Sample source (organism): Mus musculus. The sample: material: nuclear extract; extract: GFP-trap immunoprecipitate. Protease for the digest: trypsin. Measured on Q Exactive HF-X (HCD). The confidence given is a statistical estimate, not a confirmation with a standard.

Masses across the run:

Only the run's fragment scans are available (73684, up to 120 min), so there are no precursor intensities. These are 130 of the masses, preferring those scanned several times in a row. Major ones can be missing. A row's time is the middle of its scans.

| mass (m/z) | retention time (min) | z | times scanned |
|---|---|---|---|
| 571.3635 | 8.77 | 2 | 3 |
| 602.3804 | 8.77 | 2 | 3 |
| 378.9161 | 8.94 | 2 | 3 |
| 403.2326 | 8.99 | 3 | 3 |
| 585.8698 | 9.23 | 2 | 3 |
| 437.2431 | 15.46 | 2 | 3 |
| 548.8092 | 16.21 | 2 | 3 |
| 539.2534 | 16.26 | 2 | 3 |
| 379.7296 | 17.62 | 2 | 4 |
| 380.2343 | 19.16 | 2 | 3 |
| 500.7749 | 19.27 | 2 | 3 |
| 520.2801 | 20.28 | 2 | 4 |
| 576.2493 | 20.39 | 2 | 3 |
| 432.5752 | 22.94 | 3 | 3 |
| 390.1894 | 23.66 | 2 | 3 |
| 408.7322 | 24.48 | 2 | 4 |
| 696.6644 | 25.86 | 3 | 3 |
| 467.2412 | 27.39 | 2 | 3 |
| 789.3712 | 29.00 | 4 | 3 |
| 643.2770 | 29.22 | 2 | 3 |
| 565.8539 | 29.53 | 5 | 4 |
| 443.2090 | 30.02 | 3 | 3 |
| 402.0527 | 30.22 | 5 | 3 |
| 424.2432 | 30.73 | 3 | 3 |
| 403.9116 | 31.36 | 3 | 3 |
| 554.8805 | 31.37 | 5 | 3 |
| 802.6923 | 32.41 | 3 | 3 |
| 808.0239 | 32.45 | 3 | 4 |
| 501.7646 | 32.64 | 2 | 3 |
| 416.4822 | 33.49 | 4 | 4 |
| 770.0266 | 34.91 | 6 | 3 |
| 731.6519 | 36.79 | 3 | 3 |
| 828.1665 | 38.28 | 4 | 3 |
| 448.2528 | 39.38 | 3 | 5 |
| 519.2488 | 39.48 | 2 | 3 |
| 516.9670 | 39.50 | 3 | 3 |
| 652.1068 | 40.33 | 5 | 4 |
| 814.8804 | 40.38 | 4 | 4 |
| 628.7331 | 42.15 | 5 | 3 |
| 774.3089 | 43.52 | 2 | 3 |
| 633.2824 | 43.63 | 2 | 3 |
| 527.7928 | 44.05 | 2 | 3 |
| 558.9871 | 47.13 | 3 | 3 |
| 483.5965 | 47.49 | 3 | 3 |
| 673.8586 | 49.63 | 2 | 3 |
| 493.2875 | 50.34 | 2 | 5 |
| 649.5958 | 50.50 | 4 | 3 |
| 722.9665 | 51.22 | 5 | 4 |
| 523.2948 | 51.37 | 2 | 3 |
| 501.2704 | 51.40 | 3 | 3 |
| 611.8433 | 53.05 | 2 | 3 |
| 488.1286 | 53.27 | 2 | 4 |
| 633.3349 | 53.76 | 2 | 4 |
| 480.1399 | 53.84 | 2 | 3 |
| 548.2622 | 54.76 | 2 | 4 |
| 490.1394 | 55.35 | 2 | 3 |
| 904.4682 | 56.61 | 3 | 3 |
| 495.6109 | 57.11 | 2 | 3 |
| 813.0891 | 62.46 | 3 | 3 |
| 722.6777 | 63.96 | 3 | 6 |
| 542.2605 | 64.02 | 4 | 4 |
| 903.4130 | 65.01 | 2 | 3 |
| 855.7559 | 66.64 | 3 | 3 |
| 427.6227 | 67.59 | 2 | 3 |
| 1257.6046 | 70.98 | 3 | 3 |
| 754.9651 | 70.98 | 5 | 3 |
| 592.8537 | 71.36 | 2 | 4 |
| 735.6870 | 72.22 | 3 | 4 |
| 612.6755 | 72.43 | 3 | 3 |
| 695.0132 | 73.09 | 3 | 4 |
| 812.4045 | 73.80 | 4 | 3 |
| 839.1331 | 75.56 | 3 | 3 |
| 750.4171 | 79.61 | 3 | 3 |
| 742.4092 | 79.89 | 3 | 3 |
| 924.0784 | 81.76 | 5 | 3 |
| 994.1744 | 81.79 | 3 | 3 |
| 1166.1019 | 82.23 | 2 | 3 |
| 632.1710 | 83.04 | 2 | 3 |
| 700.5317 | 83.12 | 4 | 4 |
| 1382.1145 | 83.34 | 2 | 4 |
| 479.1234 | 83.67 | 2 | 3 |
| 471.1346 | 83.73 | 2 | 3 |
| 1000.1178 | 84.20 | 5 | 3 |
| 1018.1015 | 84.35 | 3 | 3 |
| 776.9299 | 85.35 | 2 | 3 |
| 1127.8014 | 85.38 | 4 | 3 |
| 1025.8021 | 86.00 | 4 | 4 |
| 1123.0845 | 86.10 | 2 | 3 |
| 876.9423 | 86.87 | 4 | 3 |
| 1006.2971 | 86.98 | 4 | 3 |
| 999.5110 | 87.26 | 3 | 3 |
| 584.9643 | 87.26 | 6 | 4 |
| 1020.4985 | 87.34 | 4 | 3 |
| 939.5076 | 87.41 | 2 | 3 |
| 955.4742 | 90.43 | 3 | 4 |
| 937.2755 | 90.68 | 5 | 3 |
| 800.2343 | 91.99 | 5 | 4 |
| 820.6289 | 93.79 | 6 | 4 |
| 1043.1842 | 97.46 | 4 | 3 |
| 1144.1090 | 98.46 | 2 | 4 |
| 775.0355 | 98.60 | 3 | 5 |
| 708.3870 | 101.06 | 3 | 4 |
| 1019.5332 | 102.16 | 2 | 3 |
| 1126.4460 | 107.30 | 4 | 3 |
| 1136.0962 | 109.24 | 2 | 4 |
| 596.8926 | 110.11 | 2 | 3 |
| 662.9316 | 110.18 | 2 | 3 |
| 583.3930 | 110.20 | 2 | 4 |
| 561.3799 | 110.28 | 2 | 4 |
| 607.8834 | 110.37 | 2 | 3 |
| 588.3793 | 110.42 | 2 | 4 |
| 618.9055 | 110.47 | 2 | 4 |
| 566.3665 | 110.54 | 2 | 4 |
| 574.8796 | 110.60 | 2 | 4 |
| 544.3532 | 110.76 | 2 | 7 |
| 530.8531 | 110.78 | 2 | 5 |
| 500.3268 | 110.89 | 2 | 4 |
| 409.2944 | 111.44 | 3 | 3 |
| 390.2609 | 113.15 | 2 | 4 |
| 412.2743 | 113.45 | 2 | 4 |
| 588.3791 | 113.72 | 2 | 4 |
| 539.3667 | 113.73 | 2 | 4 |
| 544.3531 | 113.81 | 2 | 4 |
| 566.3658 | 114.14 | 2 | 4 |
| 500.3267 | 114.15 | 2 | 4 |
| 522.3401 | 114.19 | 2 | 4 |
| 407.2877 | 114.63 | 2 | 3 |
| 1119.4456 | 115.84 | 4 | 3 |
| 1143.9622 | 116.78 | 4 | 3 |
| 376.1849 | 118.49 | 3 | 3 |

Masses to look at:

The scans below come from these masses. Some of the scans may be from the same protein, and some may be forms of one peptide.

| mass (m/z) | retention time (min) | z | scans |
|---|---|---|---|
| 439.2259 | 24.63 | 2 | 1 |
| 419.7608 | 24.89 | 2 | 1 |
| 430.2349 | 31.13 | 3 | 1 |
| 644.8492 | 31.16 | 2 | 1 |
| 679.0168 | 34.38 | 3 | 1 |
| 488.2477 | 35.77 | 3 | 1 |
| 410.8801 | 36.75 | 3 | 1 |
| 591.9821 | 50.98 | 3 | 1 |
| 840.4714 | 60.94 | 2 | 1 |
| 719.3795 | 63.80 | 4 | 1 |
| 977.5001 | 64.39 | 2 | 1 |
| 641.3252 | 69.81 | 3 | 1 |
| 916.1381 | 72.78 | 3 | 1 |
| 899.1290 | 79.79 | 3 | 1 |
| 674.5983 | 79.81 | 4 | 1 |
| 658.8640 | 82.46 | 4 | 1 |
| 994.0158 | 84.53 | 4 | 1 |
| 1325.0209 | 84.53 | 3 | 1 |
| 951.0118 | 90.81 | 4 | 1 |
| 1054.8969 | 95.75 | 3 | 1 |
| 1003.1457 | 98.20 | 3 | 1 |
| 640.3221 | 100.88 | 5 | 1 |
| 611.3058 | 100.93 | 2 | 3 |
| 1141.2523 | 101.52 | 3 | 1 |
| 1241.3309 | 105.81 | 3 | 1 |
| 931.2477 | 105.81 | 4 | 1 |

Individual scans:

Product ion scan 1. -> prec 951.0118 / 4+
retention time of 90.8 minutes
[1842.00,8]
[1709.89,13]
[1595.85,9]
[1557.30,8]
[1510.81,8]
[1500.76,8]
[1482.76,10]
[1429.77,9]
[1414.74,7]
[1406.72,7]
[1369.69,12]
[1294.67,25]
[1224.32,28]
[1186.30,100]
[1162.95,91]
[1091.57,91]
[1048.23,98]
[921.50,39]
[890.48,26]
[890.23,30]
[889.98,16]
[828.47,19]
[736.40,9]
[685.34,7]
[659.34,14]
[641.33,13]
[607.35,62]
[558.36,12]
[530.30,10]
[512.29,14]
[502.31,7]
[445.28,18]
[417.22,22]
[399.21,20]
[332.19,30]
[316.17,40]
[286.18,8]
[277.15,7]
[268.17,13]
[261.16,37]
First choice: MLATLEPEQRAEIINHLADLLTDQREEILLANK - 99%
Protein: Delta-1-pyrroline-5-carboxylate synthase (Aldh18a1, Q9Z110)
Fragment assignments:
| m/z | ion |
|---|---|
| 261.16 | y2 |
| 268.17 | internal-LAT-18 |
| 286.18 | internal-LAT |
| 316.17 | b3 |
| 332.19 | y3 |
| 399.21 | b4-18 |
| 417.22 | b4 |
| 445.28 | y4 |
| 502.31 | a5 |
| 512.29 | b5-18 |
| 530.30 | b5 |
| 558.36 | y5 |
| 607.35 | y10(2+) |
| 641.33 | b6-18 |
| 659.34 | b6 |
| 685.34 | b12(2+) |
| 828.47 | y14(2+) |
| 889.98 | y31(4+) |
| 890.23 | y31(4+) M+1 |
| 890.48 | y31(4+) M+2 |
| 921.50 | y16(2+) |
| 1048.23 | y27(3+) |
| 1186.30 | y31(3+) |
| 1294.67 | b23(2+) |
| 1369.69 | b12 |
| 1429.77 | y12 |
| 1482.76 | b13 |
| 1595.85 | b14 |
| 1709.89 | b15 |
| 1842.00 | y16 |

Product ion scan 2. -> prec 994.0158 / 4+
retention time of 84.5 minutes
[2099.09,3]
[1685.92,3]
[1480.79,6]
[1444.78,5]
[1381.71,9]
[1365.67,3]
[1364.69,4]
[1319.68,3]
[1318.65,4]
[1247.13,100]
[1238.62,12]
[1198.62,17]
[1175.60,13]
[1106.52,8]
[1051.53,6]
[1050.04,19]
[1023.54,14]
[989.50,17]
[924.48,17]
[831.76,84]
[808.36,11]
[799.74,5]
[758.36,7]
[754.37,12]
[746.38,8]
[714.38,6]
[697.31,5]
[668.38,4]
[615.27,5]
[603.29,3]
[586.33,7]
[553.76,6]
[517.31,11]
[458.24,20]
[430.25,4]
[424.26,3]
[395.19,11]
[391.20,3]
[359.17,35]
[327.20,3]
First choice: MNIVPIVNTNDAVVPPAEPNSDLQGVISVKDNDSLAAR - 90%
Protein: a variant or close relative of Delta-1-pyrroline-5-carboxylate synthase (Aldh18a1, Q9Z110)
Fragment assignments:
| m/z | ion |
|---|---|
| 327.20 | internal-NIV |
| 359.17 | b3 |
| 395.19 | internal-PPAE |
| 424.26 | internal-NIVP |
| 430.25 | a4 |
| 458.24 | b4 |
| 517.31 | y5 |
| 668.38 | b6 |
| 714.38 | y14-17(2+) |
| 746.38 | y7 |
| 831.76 | y24(3+) |
| 989.50 | y9 |
| 1050.04 | y20(2+) |
| 1175.60 | y11 |
| 1198.62 | y23(2+) |
| 1238.62 | y24-17(2+) |
| 1247.13 | y24(2+) |
| 1364.69 | b13-17 |
| 1381.71 | b13 |
| 1444.78 | y14 |
| 1480.79 | b14 |
| 1685.92 | y16 |
| 2099.09 | y20 |

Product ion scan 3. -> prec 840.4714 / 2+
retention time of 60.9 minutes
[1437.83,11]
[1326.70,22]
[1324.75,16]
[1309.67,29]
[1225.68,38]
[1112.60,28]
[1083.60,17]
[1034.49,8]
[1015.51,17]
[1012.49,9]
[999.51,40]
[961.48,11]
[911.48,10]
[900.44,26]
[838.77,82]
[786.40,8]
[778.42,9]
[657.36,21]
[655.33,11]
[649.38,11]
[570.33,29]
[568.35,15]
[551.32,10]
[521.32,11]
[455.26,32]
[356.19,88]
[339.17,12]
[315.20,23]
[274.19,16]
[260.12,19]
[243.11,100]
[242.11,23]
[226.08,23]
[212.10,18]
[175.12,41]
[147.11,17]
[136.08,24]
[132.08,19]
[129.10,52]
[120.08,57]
First choice: NQLVLIVNESPASPAK - 99%
Protein: Sal-like protein 1 (Sall1, Q9ER74)
Fragment assignments:
| m/z | ion |
|---|---|
| 129.10 | y1-18 |
| 147.11 | y1 |
| 226.08 | b2-17 |
| 243.11 | b2 |
| 315.20 | y3 |
| 339.17 | b3-17 |
| 356.19 | b3 |
| 455.26 | b4 |
| 551.32 | b5-17 |
| 568.35 | b5 |
| 570.33 | y6 |
| 657.36 | y7 |
| 786.40 | y8 |
| 900.44 | y9 |
| 999.51 | y10 |
| 1112.60 | y11 |
| 1225.68 | y12 |
| 1324.75 | y13 |
| 1437.83 | y14 |

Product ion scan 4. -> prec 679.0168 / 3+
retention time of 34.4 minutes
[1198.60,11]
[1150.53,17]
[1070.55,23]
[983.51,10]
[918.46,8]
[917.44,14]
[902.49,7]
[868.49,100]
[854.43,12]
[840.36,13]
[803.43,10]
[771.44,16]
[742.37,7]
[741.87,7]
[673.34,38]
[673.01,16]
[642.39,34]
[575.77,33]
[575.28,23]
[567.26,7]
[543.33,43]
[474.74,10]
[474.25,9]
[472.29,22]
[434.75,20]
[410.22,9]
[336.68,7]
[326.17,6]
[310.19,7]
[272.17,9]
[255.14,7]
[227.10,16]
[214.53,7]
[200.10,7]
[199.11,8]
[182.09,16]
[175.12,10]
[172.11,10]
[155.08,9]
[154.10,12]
First choice: QAKPQHFQSDPEVASLPR - 99%
Protein: Sal-like protein 1 (Sall1, Q9ER74)
Fragment assignments:
| m/z | ion |
|---|---|
| 172.11 | a2 |
| 175.12 | y1 |
| 182.09 | b2-18 |
| 199.11 | internal-PE-28 |
| 200.10 | b2 |
| 227.10 | internal-PE |
| 255.14 | y2-17 |
| 272.17 | y2 |
| 310.19 | b3-18 |
| 336.68 | b6-18(2+) |
| 410.22 | b7-18(2+) |
| 434.75 | y8(2+) |
| 472.29 | y4 |
| 474.25 | b8-18(2+) |
| 474.74 | b8-17(2+) |
| 543.33 | y5 |
| 575.28 | b10-18(2+) |
| 575.77 | b10-17(2+) |
| 642.39 | y6 |
| 673.01 | precursor-18(3+) |
| 673.34 | y12(2+) |
| 741.87 | y13(2+) |
| 742.37 | y13(2+) M+1 |
| 771.44 | y7 |
| 854.43 | y15(2+) |
| 868.49 | y8 |
| 918.46 | y16(2+) |
| 983.51 | y9 |
| 1070.55 | y10 |
| 1150.53 | b10-17 |
| 1198.60 | y11 |

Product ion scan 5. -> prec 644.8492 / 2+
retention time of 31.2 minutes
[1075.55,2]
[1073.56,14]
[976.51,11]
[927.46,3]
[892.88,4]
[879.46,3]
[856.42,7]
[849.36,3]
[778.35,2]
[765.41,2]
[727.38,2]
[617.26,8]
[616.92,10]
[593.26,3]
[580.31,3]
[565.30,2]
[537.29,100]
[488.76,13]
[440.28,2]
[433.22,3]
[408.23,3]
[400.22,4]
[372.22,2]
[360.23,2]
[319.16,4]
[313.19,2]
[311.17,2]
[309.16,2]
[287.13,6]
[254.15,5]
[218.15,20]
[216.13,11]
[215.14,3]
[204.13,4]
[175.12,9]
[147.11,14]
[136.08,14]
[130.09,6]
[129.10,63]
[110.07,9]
First choice: SKPPNVTAFEAK - 99%
Protein: Sal-like protein 1 (Sall1, Q9ER74)
Fragment assignments:
| m/z | ion |
|---|---|
| 129.10 | y1-18 |
| 130.09 | y1-17 |
| 147.11 | y1 |
| 216.13 | b2 |
| 218.15 | y2 |
| 309.16 | internal-PPN |
| 311.17 | internal-PNV |
| 313.19 | b3 |
| 408.23 | internal-PPNV |
| 488.76 | y9(2+) |
| 537.29 | y10(2+) |
| 565.30 | y5 |
| 580.31 | internal-PPNVTA |
| 765.41 | y7 |
| 879.46 | y8 |
| 976.51 | y9 |
| 1073.56 | y10 |

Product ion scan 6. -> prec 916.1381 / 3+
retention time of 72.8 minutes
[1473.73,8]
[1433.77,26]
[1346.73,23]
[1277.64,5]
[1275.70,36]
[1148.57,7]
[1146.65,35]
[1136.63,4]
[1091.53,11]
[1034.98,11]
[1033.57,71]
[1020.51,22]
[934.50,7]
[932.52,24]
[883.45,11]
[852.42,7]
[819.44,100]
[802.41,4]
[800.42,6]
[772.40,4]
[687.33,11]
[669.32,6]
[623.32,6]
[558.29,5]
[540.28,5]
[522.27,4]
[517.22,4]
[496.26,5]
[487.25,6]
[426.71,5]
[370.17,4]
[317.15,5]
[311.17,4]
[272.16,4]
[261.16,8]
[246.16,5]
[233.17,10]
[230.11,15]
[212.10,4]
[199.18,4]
First choice: ILGGQLMSVSSSLPVEGAPAPQMPHSR - 90%
Protein: 3'-5' exoribonuclease 1 (Eri1, Q7TMF2)
Fragment assignments:
| m/z | ion |
|---|---|
| 199.18 | a2 |
| 426.71 | y7(2+) |
| 496.26 | y4 |
| 852.42 | y7 |
| 1020.51 | y9 |
| 1148.57 | y11 |
| 1277.64 | b26-18(2+) |
| 1473.73 | y14 |
Apparently also in the isolation window: AVTQSAEITIPVTFEAR, 2+, precursor 916.99. Ions: y2 246.16, b3 272.16, b5 487.25, y4 522.27, b6 558.29, y5 623.32, b7 687.33, b8 800.42, y7 819.44, y8 932.52, y9 1033.57, y10 1146.65, y11 1275.70, y12 1346.73, y13 1433.77

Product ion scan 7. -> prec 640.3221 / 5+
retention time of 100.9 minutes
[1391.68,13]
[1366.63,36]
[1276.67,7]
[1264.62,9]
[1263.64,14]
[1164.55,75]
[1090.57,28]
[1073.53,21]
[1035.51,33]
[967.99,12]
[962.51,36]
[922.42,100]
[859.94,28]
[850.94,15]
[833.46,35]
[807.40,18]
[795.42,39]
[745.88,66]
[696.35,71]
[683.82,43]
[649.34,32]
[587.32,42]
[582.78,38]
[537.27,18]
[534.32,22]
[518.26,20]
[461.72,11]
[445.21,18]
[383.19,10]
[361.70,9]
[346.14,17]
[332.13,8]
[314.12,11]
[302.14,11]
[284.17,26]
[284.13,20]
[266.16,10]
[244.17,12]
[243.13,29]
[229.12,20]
First choice: SLRTEYGDLEVCIEVVDSVQEAIDHIHK - 99%
Protein: Delta-1-pyrroline-5-carboxylate synthase (Aldh18a1, Q9Z110)
Fragment assignments:
| m/z | ion |
|---|---|
| 229.12 | internal-DL |
| 243.13 | internal-LE |
| 266.16 | y2-18 |
| 284.13 | internal-VDS-18 |
| 284.17 | y2 |
| 302.14 | internal-VDS |
| 314.12 | internal-EVC-18 |
| 332.13 | internal-EVC |
| 346.14 | internal-CIE |
| 445.21 | internal-LEVC |
| 461.72 | b8(2+) |
| 518.26 | b9(2+) |
| 534.32 | y4 |
| 537.27 | y9-17(2+) |
| 582.78 | b10(2+) |
| 587.32 | b5 |
| 649.34 | y5 |
| 683.82 | b12(2+) |
| 696.35 | y12(2+) |
| 745.88 | y13(2+) |
| 795.42 | y14(2+) |
| 807.40 | b7 |
| 833.46 | y7 |
| 850.94 | y15-18(2+) |
| 859.94 | y15(2+) |
| 922.42 | b8 |
| 962.51 | y8 |
| 967.99 | y17(2+) |
| 1035.51 | b9 |
| 1073.53 | y9-17 |
| 1090.57 | y9 |
| 1164.55 | b10 |
| 1263.64 | b11 |
| 1276.67 | y11 |
| 1366.63 | b12 |
| 1391.68 | y12 |

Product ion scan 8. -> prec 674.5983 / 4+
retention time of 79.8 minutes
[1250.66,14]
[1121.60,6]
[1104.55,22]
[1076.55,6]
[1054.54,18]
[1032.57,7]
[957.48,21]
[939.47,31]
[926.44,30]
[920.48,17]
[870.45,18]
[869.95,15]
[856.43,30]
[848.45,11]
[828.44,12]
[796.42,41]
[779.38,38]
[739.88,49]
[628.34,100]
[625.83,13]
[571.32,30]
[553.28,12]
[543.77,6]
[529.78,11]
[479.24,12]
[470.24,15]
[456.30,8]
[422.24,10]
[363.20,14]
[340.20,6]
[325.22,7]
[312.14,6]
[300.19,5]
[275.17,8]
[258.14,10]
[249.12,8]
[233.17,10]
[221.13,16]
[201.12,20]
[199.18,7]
First choice: RLSVDGPMTFLGGNPVKFPEMFQK - 99%
Protein: Sal-like protein 1 (Sall1, Q9ER74)
Fragment assignments:
| m/z | ion |
|---|---|
| 201.12 | internal-LS |
| 221.13 | internal-TF-28 |
| 249.12 | internal-TF |
| 258.14 | y2-17 |
| 275.17 | y2 |
| 300.19 | internal-LSV |
| 325.22 | internal-PVK |
| 340.20 | b3-17 |
| 363.20 | b7(2+) |
| 422.24 | y3 |
| 456.30 | b4 |
| 470.24 | b9-18(2+) |
| 479.24 | b9(2+) |
| 543.77 | b10-18(2+) |
| 553.28 | y4 |
| 571.32 | b5 |
| 625.83 | y10(2+) |
| 628.34 | b6 |
| 739.88 | y13(2+) |
| 779.38 | y6 |
| 796.42 | y14(2+) |
| 828.44 | a8 |
| 856.43 | b8 |
| 869.95 | y15(2+) |
| 870.45 | y15(2+) M+1 |
| 920.48 | y16(2+) |
| 926.44 | y7 |
| 939.47 | b9-18 |
| 957.48 | b9 |
| 1054.54 | y8 |
| 1076.55 | a10 |
| 1104.55 | b10 |
| 1250.66 | y10 |

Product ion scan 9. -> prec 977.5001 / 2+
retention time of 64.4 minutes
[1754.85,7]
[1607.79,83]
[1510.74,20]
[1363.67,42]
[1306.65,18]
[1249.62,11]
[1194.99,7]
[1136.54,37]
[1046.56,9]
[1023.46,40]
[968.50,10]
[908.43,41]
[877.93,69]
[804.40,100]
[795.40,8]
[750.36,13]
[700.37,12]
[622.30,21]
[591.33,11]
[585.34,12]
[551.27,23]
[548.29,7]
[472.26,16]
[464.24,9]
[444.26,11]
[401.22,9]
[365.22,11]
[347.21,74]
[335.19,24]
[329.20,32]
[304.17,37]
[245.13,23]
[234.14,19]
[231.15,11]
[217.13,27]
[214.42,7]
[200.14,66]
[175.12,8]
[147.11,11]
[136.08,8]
First choice: AKFPFGGLLDSAQASETSK - 99%
Protein: Sal-like protein 1 (Sall1, Q9ER74)
Fragment assignments:
| m/z | ion |
|---|---|
| 147.11 | y1 |
| 200.14 | b2 |
| 217.13 | internal-FP-28 |
| 234.14 | y2 |
| 245.13 | internal-FP |
| 329.20 | b3-18 |
| 335.19 | y3 |
| 347.21 | b3 |
| 444.26 | b4 |
| 464.24 | y4 |
| 472.26 | internal-PFGGL |
| 551.27 | y5 |
| 585.34 | internal-PFGGLL |
| 591.33 | b5 |
| 622.30 | y6 |
| 750.36 | y7 |
| 795.40 | y16-18(2+) |
| 804.40 | y16(2+) |
| 877.93 | y17(2+) |
| 908.43 | y9 |
| 968.50 | precursor-18(2+) |
| 1023.46 | y10 |
| 1046.56 | b10 |
| 1136.54 | y11 |
| 1249.62 | y12 |
| 1306.65 | y13 |
| 1363.67 | y14 |
| 1510.74 | y15 |
| 1607.79 | y16 |
| 1754.85 | y17 |

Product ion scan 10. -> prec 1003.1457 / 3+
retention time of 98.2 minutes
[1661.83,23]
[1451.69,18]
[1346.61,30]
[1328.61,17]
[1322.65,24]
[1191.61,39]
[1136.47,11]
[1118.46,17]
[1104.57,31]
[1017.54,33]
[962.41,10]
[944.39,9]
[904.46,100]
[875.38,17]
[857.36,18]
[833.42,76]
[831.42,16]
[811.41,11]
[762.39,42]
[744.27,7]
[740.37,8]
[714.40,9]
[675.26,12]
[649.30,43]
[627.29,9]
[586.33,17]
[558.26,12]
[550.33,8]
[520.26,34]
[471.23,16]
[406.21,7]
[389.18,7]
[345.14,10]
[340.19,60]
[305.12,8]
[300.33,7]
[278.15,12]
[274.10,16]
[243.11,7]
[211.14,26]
First choice: SADASQDSLSSSPLPLEMSSIAALENQMK - 99%
Protein: Sal-like protein 1 (Sall1, Q9ER74)
Fragment assignments:
| m/z | ion |
|---|---|
| 211.14 | internal-PL |
| 243.11 | internal-NQ |
| 274.10 | b3 |
| 278.15 | y2 |
| 340.19 | internal-PLE |
| 345.14 | b4 |
| 389.18 | y3-17 |
| 406.21 | y3 |
| 520.26 | y4 |
| 550.33 | internal-PLPLE |
| 558.26 | internal-PLEMS |
| 649.30 | y5 |
| 675.26 | b7 |
| 831.42 | y15(2+) |
| 833.42 | y7 |
| 857.36 | b9-18 |
| 875.38 | b9 |
| 904.46 | y8 |
| 962.41 | b10 |
| 1017.54 | y9 |
| 1104.57 | y10 |
| 1118.46 | b12-18 |
| 1136.47 | b12 |
| 1191.61 | y11 |
| 1322.65 | y12 |
| 1328.61 | b14-18 |
| 1346.61 | b14 |
| 1451.69 | y13 |
| 1661.83 | y15 |

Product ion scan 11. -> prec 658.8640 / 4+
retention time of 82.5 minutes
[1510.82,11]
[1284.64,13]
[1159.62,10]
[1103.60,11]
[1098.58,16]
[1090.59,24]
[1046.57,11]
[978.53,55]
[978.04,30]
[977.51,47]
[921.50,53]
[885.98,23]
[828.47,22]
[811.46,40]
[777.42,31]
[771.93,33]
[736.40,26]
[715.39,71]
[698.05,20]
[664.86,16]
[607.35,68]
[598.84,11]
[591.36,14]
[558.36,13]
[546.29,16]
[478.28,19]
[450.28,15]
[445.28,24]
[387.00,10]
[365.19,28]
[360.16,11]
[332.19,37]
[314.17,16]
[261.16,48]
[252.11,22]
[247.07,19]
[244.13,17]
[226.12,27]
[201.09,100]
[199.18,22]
Relative to scan 1, this peptide measures about 1168.59 Da lighter. The peaks in common include scan 1's y2, y3, y4, y5, y10(2+), y14(2+) and y16(2+). Shifted by that mass: that scan's b13 to 314.17 (b3 here).
First choice: AEIINHLADLLTDQREEILLANK - 99%
Protein: Delta-1-pyrroline-5-carboxylate synthase (Aldh18a1, Q9Z110)
Fragment assignments:
| m/z | ion |
|---|---|
| 201.09 | b2 |
| 244.13 | y2-17 |
| 252.11 | internal-NH |
| 261.16 | y2 |
| 314.17 | b3 |
| 332.19 | y3 |
| 365.19 | internal-INH |
| 445.28 | y4 |
| 478.28 | internal-IINH |
| 558.36 | y5 |
| 598.84 | y10-17(2+) |
| 607.35 | y10(2+) |
| 664.86 | y11(2+) |
| 698.05 | y18(3+) |
| 715.39 | y12(2+) |
| 771.93 | y13(2+) |
| 811.46 | y21(3+) |
| 828.47 | y14(2+) |
| 885.98 | y15(2+) |
| 921.50 | y16(2+) |
| 977.51 | b9 |
| 978.04 | y17(2+) |
| 1046.57 | y18(2+) |
| 1090.59 | b10 |
| 1103.60 | y19(2+) |

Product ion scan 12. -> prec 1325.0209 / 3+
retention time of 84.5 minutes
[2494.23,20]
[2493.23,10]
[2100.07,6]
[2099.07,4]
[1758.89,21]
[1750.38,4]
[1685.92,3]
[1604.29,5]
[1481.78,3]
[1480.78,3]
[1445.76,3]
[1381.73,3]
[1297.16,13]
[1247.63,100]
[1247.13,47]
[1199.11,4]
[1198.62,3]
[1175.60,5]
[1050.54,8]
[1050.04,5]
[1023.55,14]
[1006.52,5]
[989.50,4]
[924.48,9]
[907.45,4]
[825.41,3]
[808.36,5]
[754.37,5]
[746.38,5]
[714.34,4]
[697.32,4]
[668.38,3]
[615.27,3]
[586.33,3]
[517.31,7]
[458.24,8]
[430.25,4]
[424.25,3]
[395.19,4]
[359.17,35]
The same neutral mass as scan 2, in a different charge state and at about the same time. The peaks in common include scan 2's y5, y7, y9, y11, y16, y20, y20(2+) and y24(2+).
First choice: MNIVPIVNTNDAVVPPAEPNSDLQGVISVKDNDSLAAR - 90%
Protein: a variant or close relative of Delta-1-pyrroline-5-carboxylate synthase (Aldh18a1, Q9Z110)
Fragment assignments:
| m/z | ion |
|---|---|
| 359.17 | b3 |
| 395.19 | internal-PPAE |
| 424.25 | internal-NIVP |
| 430.25 | a4 |
| 458.24 | b4 |
| 517.31 | y5 |
| 668.38 | b6 |
| 746.38 | y7 |
| 989.50 | y9 |
| 1050.04 | y20(2+) |
| 1050.54 | y20(2+) M+1 |
| 1175.60 | y11 |
| 1247.13 | y24(2+) |
| 1247.63 | y24(2+) M+1 |
| 1381.73 | b13 |
| 1480.78 | b14 |
| 1481.78 | b14 M+1 |
| 1685.92 | y16 |
| 2099.07 | y20 |
| 2100.07 | y20 M+1 |

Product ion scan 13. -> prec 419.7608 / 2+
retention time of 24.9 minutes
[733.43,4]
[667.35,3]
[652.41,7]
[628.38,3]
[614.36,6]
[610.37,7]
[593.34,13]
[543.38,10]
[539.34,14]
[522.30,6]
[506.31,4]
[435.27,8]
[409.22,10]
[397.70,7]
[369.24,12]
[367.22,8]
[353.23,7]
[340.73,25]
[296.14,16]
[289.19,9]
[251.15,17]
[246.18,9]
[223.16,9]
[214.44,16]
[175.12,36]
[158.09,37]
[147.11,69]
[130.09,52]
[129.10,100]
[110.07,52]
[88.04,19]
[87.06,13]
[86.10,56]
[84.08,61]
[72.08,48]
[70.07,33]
First choice: TGHIIAVK - 99%
Protein: Dual specificity mitogen-activated protein kinase kinase 7 (Map2k7, Q8CE90)
Fragment assignments:
| m/z | ion |
|---|---|
| 72.08 | imm V |
| 84.08 | imm K-17 |
| 86.10 | imm L/I |
| 110.07 | imm H |
| 129.10 | y1-18 |
| 130.09 | y1-17 |
| 147.11 | y1 |
| 223.16 | internal-HI-28 |
| 246.18 | y2 |
| 251.15 | internal-HI |
| 296.14 | b3 |
| 340.73 | y6(2+) |
| 369.24 | y7(2+) |
| 409.22 | b4 |
| 435.27 | internal-HIIA |
| 522.30 | b5 |
| 543.38 | y5 |
| 593.34 | b6 |

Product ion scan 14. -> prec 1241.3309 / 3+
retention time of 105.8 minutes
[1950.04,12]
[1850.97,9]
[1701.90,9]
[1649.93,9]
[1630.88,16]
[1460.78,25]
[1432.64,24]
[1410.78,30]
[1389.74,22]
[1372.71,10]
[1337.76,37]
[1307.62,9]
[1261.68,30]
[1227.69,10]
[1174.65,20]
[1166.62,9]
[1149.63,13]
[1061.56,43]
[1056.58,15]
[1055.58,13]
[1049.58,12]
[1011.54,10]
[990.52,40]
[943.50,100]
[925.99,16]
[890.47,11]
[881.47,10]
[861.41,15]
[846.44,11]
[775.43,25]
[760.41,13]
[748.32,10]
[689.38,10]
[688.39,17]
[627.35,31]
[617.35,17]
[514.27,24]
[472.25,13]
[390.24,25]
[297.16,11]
First choice: TSANPLTTLSSHLSQQLAVAAGLAQSLASQSANISGVK - 90%
Protein: Sal-like protein 1 (Sall1, Q9ER74)
Fragment assignments:
| m/z | ion |
|---|---|
| 390.24 | y4 |
| 775.43 | y8 |
| 890.47 | b17(2+) |
| 925.99 | b18(2+) |
| 990.52 | y10 |
| 1061.56 | y11 |
| 1174.65 | y12 |
| 1261.68 | y13 |
| 1372.71 | y14-17 |
| 1389.74 | y14 |
| 1460.78 | y15 |
| 1630.88 | y17 |
| 1701.90 | y18 |
| 1850.97 | b18 |
| 1950.04 | b19 |

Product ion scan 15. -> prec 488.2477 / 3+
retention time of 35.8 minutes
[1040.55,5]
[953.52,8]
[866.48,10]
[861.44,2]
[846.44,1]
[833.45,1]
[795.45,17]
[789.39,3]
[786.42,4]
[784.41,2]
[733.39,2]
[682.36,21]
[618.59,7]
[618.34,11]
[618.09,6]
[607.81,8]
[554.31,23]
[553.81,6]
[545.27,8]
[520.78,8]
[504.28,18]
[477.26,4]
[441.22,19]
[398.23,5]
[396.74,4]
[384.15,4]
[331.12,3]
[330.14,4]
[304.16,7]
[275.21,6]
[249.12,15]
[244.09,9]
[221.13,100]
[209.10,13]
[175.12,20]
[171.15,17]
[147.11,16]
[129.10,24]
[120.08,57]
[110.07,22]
First choice: TFSSSSALQIHER - 99%
Protein: Sal-like protein 1 (Sall1, Q9ER74)
Fragment assignments:
| m/z | ion |
|---|---|
| 110.07 | imm H |
| 120.08 | imm F |
| 175.12 | y1 |
| 221.13 | a2 |
| 249.12 | b2 |
| 304.16 | y2 |
| 398.23 | y6(2+) |
| 441.22 | y3 |
| 477.26 | y8(2+) |
| 520.78 | y9(2+) |
| 554.31 | y4 |
| 607.81 | y11(2+) |
| 682.36 | y5 |
| 795.45 | y6 |
| 866.48 | y7 |
| 953.52 | y8 |
| 1040.55 | y9 |

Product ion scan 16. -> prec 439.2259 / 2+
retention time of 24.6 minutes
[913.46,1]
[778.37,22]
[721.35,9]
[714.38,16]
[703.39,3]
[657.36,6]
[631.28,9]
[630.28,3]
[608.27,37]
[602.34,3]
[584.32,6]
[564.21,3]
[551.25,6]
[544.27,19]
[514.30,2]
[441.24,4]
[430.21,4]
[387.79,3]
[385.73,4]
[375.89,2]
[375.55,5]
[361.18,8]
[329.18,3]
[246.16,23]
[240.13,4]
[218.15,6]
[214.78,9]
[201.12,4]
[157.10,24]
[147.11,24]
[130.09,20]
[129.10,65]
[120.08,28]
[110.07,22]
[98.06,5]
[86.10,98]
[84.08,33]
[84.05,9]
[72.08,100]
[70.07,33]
First choice: VGLGGM(ox)EAK - 99%
Protein: Delta-1-pyrroline-5-carboxylate synthase (Aldh18a1, Q9Z110)
Fragment assignments:
| m/z | ion |
|---|---|
| 72.08 | imm V |
| 84.05 | imm E-18 |
| 84.08 | imm K-17 |
| 86.10 | imm L/I |
| 129.10 | a2 |
| 130.09 | y1-17 |
| 147.11 | y1 |
| 157.10 | b2 |
| 201.12 | y2-17 |
| 218.15 | y2 |
| 329.18 | y3-18 |
| 361.18 | y7(2+) |
| 544.27 | y6-64 |
| 551.25 | y5 |
| 608.27 | y6 |
| 657.36 | y7-64 |
| 714.38 | y8-64 |
| 721.35 | y7 |
| 778.37 | y8 |

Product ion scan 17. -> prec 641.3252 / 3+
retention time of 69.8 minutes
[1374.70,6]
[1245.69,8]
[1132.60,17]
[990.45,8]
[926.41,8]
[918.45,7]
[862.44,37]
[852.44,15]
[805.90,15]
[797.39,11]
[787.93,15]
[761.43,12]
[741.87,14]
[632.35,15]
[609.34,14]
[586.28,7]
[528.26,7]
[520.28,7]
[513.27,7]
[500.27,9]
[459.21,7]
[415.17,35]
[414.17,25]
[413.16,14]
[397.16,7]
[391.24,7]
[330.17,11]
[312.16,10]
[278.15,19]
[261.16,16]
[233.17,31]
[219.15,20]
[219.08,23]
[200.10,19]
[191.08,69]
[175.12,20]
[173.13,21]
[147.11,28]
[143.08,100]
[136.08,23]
First choice: SMESIEIDQKLQEIMK - 99%
Protein: Dual specificity mitogen-activated protein kinase kinase 7 (Map2k7, Q8CE90)
Fragment assignments:
| m/z | ion |
|---|---|
| 147.11 | y1 |
| 191.08 | a2 |
| 219.08 | b2 |
| 278.15 | y2 |
| 312.16 | internal-ESI-18 |
| 330.17 | internal-ESI |
| 391.24 | y3 |
| 459.21 | internal-ESIE |
| 520.28 | y4 |
| 761.43 | y6 |
| 787.93 | y13(2+) |
| 852.44 | y14(2+) |
| 1132.60 | y9 |
| 1245.69 | y10 |
| 1374.70 | y11 |

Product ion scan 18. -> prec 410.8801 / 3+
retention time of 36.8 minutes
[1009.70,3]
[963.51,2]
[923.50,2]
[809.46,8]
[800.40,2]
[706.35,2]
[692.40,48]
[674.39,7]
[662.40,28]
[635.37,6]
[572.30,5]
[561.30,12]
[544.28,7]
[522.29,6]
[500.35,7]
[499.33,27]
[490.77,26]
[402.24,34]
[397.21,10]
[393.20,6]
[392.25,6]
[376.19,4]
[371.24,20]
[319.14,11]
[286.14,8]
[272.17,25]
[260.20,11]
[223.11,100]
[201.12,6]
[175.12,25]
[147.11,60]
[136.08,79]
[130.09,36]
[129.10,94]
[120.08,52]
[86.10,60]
First choice: SYGNFYKVPR - 99%
Protein: 3'-5' exoribonuclease 1 (Eri1, Q7TMF2)
Fragment assignments:
| m/z | ion |
|---|---|
| 120.08 | imm F |
| 136.08 | imm Y |
| 175.12 | y1 |
| 223.11 | a2 |
| 272.17 | y2 |
| 319.14 | internal-GNF |
| 371.24 | y3 |
| 490.77 | y8(2+) |
| 499.33 | y4 |
| 572.30 | y9(2+) |
| 662.40 | y5 |
| 809.46 | y6 |
| 963.51 | y8-17 |
Apparently also in the isolation window: KGIDFLK, 2+, precursor 410.75. Ions: y1 147.11, y2 260.20, y4 522.29, b5 561.30, b6 674.39, y6 692.40

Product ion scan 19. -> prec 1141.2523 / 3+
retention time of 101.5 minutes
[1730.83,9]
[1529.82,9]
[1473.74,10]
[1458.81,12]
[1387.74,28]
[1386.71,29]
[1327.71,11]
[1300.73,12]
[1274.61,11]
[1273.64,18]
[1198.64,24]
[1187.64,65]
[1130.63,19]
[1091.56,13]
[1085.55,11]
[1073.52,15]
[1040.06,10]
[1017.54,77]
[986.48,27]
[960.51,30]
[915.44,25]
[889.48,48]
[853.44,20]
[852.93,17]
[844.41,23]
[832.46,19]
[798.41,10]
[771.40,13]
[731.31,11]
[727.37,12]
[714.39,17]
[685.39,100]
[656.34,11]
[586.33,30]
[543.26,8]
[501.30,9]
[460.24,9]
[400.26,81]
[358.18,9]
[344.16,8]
First choice: GMPPYGQLAASSLLSQQYAASLGLGAGFPSTPVGK - 99%
Protein: Protein LSM14 homolog B (Lsm14b, Q8CGC4)
Fragment assignments:
| m/z | ion |
|---|---|
| 344.16 | internal-SQQ |
| 358.18 | internal-PPY |
| 400.26 | y4 |
| 501.30 | y5 |
| 543.26 | internal-PPYGQ |
| 656.34 | internal-PPYGQL |
| 685.39 | y7 |
| 731.31 | b7 |
| 832.46 | y8 |
| 844.41 | b8 |
| 889.48 | y9 |
| 915.44 | b9 |
| 960.51 | y10 |
| 986.48 | b10 |
| 1017.54 | y11 |
| 1073.52 | b11 |
| 1130.63 | y12 |
| 1187.64 | y13 |
| 1273.64 | b13 |
| 1300.73 | y14 |
| 1386.71 | b14 |
| 1458.81 | y16 |
| 1473.74 | b15 |
| 1529.82 | y17 |

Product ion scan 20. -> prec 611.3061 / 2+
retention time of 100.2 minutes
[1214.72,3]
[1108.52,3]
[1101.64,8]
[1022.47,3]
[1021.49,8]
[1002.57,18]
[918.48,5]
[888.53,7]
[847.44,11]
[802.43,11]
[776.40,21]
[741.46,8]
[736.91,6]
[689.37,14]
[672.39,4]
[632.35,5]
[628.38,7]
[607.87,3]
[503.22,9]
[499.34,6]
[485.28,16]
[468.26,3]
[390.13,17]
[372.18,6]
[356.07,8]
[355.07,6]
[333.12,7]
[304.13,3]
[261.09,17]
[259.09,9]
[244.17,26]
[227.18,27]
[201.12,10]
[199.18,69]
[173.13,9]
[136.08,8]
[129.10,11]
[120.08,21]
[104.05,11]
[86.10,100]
First choice: not identified
Seems to contain ions of: LLMEELVNFIERVPK, 3+, precursor 610.68. Ions: b2 227.18, y2 244.17, y4 499.34, y5 628.38, y6 741.46, y7 888.53, y8 1002.57, y9 1101.64, y10 1214.72

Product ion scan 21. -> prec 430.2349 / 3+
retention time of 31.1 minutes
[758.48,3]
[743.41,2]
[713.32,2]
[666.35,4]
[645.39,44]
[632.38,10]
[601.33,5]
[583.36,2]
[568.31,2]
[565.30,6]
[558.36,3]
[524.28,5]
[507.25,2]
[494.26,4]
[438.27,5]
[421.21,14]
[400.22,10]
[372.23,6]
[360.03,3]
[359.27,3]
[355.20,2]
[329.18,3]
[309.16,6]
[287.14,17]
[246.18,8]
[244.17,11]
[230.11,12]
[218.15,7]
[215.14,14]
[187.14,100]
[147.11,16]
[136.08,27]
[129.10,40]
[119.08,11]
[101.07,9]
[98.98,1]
The same neutral mass as scan 5, in a different charge state and at about the same time. The peaks in common include that scan's y1, y2 and y5.
First choice: SKPPNVTAFEAK - 90%
Protein: Sal-like protein 1 (Sall1, Q9ER74)
Fragment assignments:
| m/z | ion |
|---|---|
| 129.10 | y1-18 |
| 147.11 | y1 |
| 218.15 | y2 |
| 329.18 | y3-18 |
| 494.26 | y4 |
| 507.25 | b5-17 |
| 524.28 | b5 |
| 565.30 | y5 |
| 601.33 | y11(2+) |
| 666.35 | y6 |

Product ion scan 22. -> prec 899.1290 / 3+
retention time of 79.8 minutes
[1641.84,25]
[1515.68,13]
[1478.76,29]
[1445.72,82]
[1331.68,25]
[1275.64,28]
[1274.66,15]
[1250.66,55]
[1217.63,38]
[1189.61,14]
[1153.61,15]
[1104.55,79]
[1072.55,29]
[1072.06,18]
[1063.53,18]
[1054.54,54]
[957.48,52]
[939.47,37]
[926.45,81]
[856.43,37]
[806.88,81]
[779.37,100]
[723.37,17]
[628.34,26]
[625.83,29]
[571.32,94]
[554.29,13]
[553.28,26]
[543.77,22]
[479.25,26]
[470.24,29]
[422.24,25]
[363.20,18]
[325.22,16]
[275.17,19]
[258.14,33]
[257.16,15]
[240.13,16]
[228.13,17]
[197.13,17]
Same neutral mass as scan 8, at another charge and at about the same time. Recurring here: that scan's y2, y3, y4, y6, y7, y8, y10 and y10(2+).
First choice: RLSVDGPMTFLGGNPVKFPEMFQK - 99%
Protein: Sal-like protein 1 (Sall1, Q9ER74)
Fragment assignments:
| m/z | ion |
|---|---|
| 197.13 | internal-PV |
| 228.13 | internal-LGG |
| 257.16 | y2-18 |
| 258.14 | y2-17 |
| 275.17 | y2 |
| 325.22 | internal-PVK |
| 363.20 | b7(2+) |
| 422.24 | y3 |
| 470.24 | b9-18(2+) |
| 479.25 | b9(2+) |
| 543.77 | b10-18(2+) |
| 553.28 | y4 |
| 554.29 | b5-17 |
| 571.32 | b5 |
| 625.83 | y10(2+) |
| 628.34 | b6 |
| 723.37 | b14(2+) |
| 779.37 | y6 |
| 856.43 | b8 |
| 926.45 | y7 |
| 939.47 | b9-18 |
| 957.48 | b9 |
| 1054.54 | y8 |
| 1063.53 | b20-17(2+) |
| 1072.06 | b20(2+) |
| 1072.55 | b20(2+) M+1 |
| 1104.55 | b10 |
| 1153.61 | y9 |
| 1217.63 | b11 |
| 1250.66 | y10 |
| 1274.66 | b12 |
| 1331.68 | b13 |
| 1445.72 | b14 |
| 1478.76 | y13 |
| 1641.84 | b16 |

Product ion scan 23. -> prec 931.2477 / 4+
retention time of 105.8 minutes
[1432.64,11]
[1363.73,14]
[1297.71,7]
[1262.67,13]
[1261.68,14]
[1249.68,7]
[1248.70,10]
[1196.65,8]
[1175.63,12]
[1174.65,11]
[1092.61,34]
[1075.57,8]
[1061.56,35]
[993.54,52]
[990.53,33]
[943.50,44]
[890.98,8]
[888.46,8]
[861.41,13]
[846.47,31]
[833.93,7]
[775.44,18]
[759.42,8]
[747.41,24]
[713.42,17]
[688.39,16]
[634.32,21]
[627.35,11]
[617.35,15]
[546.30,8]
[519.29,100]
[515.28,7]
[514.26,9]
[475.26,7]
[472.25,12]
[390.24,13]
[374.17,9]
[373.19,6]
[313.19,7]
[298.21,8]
Same neutral mass as scan 14, at another charge and at about the same time. Shared peaks include scan 14's y4, y8, y10, y11, y12 and y13.
First choice: TSANPLTTLSSHLSQQLAVAAGLAQSLASQSANISGVK - 90%
Protein: Sal-like protein 1 (Sall1, Q9ER74)
Fragment assignments:
| m/z | ion |
|---|---|
| 313.19 | internal-QLA |
| 374.17 | b4 |
| 390.24 | y4 |
| 775.44 | y8 |
| 833.93 | b16(2+) |
| 990.53 | y10 |
| 1061.56 | y11 |
| 1092.61 | y23(2+) |
| 1174.65 | y12 |
| 1261.68 | y13 |

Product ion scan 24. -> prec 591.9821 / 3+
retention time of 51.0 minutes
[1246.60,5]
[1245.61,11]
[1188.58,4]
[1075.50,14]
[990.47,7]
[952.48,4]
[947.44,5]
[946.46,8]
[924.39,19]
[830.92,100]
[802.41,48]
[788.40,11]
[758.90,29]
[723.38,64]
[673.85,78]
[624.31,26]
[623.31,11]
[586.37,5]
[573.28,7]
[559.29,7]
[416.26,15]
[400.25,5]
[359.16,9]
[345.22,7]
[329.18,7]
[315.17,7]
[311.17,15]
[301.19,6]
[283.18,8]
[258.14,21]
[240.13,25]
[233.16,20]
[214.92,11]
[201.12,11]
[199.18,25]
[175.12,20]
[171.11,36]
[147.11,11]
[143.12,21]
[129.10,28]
First choice: LGSAVVTRGDECGLALGR - 99%
Protein: Delta-1-pyrroline-5-carboxylate synthase (Aldh18a1, Q9Z110)
Fragment assignments:
| m/z | ion |
|---|---|
| 143.12 | a2 |
| 171.11 | b2 |
| 175.12 | y1 |
| 201.12 | internal-VT |
| 240.13 | b3-18 |
| 258.14 | b3 |
| 301.19 | a4 |
| 311.17 | b4-18 |
| 315.17 | internal-GSAV |
| 329.18 | b4 |
| 345.22 | y3 |
| 416.26 | y4 |
| 586.37 | y6 |
| 624.31 | y12(2+) |
| 673.85 | y13(2+) |
| 723.38 | y14(2+) |
| 758.90 | y15(2+) |
| 802.41 | y16(2+) |
| 830.92 | y17(2+) |
| 990.47 | y10 |
| 1188.58 | b12 |

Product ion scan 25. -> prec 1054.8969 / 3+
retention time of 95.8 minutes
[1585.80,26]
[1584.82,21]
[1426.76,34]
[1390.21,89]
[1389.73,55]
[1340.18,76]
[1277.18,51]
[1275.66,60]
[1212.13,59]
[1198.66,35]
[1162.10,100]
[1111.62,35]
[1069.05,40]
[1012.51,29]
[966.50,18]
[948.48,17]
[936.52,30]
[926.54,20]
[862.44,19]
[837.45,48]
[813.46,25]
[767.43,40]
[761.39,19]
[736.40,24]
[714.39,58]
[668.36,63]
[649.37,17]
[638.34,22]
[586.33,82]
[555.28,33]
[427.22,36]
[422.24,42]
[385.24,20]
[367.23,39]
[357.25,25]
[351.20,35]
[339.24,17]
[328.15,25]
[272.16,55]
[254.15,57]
First choice: LASIVEQVSVLQNQGREMMLVTSGAVAFGK - 90%
Protein: Delta-1-pyrroline-5-carboxylate synthase (Aldh18a1, Q9Z110)
Fragment assignments:
| m/z | ion |
|---|---|
| 254.15 | b3-18 |
| 272.16 | b3 |
| 351.20 | y3 |
| 357.25 | a4 |
| 367.23 | b4-18 |
| 385.24 | b4 |
| 422.24 | y4 |
| 649.37 | y7 |
| 736.40 | y8 |
| 837.45 | y9 |
| 936.52 | y10 |
| 948.48 | y18(2+) |
| 1012.51 | y19(2+) |
| 1069.05 | y20(2+) |
| 1162.10 | y22(2+) |
| 1275.66 | y24(2+) |
| 1340.18 | y25(2+) |
| 1389.73 | y26(2+) |

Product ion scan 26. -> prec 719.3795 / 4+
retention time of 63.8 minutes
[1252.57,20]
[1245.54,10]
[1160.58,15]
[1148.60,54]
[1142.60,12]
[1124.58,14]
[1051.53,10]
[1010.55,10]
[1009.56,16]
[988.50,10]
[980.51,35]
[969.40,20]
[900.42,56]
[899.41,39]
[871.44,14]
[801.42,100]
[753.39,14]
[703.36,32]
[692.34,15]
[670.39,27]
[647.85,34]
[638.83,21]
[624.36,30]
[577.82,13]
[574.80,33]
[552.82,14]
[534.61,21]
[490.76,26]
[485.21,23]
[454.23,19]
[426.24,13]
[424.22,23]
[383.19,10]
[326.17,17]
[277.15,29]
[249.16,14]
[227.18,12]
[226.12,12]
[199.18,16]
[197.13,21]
Compared with scan 6, this peptide measures about 128.10 Da heavier. Shifted by that mass, divided by the ion's charge: scan 6's y4 to 624.36 (y5 here), y7 to 980.51 (y8 here), y7(2+) to 490.76 (y8(2+) here), y9 to 1148.60 (y10 here).
First choice: ILGGQLMSVSSSLPVEGAPAPQMPHSRK - 90%
Protein: 3'-5' exoribonuclease 1 (Eri1, Q7TMF2)
Fragment assignments:
| m/z | ion |
|---|---|
| 197.13 | internal-PV |
| 199.18 | a2 |
| 226.12 | internal-PQ |
| 227.18 | b2 |
| 326.17 | internal-PVE |
| 383.19 | internal-PVEG |
| 454.23 | internal-PVEGA |
| 490.76 | y8(2+) |
| 534.61 | y15(3+) |
| 574.80 | y10(2+) |
| 624.36 | y5 |
| 638.83 | y12(2+) |
| 703.36 | y13(2+) |
| 801.42 | y15(2+) |
| 980.51 | y8 |
| 988.50 | y19(2+) |
| 1142.60 | b12-18 |
| 1148.60 | y10 |

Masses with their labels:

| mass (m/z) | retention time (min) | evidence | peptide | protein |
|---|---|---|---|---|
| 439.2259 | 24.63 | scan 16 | VGLGGM(ox)EAK | Aldh18a1 |
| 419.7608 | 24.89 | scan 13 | TGHIIAVK | Map2k7 |
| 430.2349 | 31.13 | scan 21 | SKPPNVTAFEAK | Sall1 |
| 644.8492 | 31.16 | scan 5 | SKPPNVTAFEAK | Sall1 |
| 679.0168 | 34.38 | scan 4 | QAKPQHFQSDPEVASLPR | Sall1 |
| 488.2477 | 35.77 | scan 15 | TFSSSSALQIHER | Sall1 |
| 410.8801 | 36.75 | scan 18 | SYGNFYKVPR | Eri1 |
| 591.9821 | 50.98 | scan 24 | LGSAVVTRGDECGLALGR | Aldh18a1 |
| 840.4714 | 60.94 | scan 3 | NQLVLIVNESPASPAK | Sall1 |
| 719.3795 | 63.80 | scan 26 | ILGGQLMSVSSSLPVEGAPAPQMPHSRK | Eri1 |
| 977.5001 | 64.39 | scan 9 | AKFPFGGLLDSAQASETSK | Sall1 |
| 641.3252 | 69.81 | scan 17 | SMESIEIDQKLQEIMK | Map2k7 |
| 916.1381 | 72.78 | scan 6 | ILGGQLMSVSSSLPVEGAPAPQMPHSR | Eri1 |
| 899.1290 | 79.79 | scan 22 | RLSVDGPMTFLGGNPVKFPEMFQK | Sall1 |
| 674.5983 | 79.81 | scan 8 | RLSVDGPMTFLGGNPVKFPEMFQK | Sall1 |
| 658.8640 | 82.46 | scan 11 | AEIINHLADLLTDQREEILLANK | Aldh18a1 |
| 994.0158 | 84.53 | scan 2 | MNIVPIVNTNDAVVPPAEPNSDLQGVISVKDNDSLAAR | a variant or close relative of Aldh18a1 |
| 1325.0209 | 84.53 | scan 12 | MNIVPIVNTNDAVVPPAEPNSDLQGVISVKDNDSLAAR | a variant or close relative of Aldh18a1 |
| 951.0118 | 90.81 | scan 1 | MLATLEPEQRAEIINHLADLLTDQREEILLANK | Aldh18a1 |
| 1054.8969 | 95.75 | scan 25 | LASIVEQVSVLQNQGREMMLVTSGAVAFGK | Aldh18a1 |
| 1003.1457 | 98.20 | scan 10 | SADASQDSLSSSPLPLEMSSIAALENQMK | Sall1 |
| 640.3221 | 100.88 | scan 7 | SLRTEYGDLEVCIEVVDSVQEAIDHIHK | Aldh18a1 |
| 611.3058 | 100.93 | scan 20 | not assigned | - |
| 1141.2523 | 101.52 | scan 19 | GMPPYGQLAASSLLSQQYAASLGLGAGFPSTPVGK | Lsm14b |
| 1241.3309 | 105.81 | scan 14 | TSANPLTTLSSHLSQQLAVAAGLAQSLASQSANISGVK | Sall1 |
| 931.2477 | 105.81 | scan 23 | TSANPLTTLSSHLSQQLAVAAGLAQSLASQSANISGVK | Sall1 |

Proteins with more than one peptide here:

- Scans 1, 2, 7, 11, 12, 16, 24 and 25: 7 peptides of Delta-1-pyrroline-5-carboxylate synthase (Aldh18a1, Q9Z110) or of its close relatives.
- Scans 3, 4, 5, 8, 9, 10, 14, 15, 21, 22 and 23: 8 peptides of Sal-like protein 1 (Sall1, Q9ER74). These scans cover residues 6-23, 68-83, 278-315, 429-440, 671-689, 842-870, 1141-1153 and 1195-1218 of its 1322 residues.
- Scans 6, 18 and 26: 3 peptides of 3'-5' exoribonuclease 1 (Eri1, Q7TMF2). These scans cover residues 259-268 and 318-345 of its 345 residues.
- Scans 13 and 17: 2 peptides of Dual specificity mitogen-activated protein kinase kinase 7 (Map2k7, Q8CE90). These scans cover residues 102-117 and 158-165 of its 535 residues.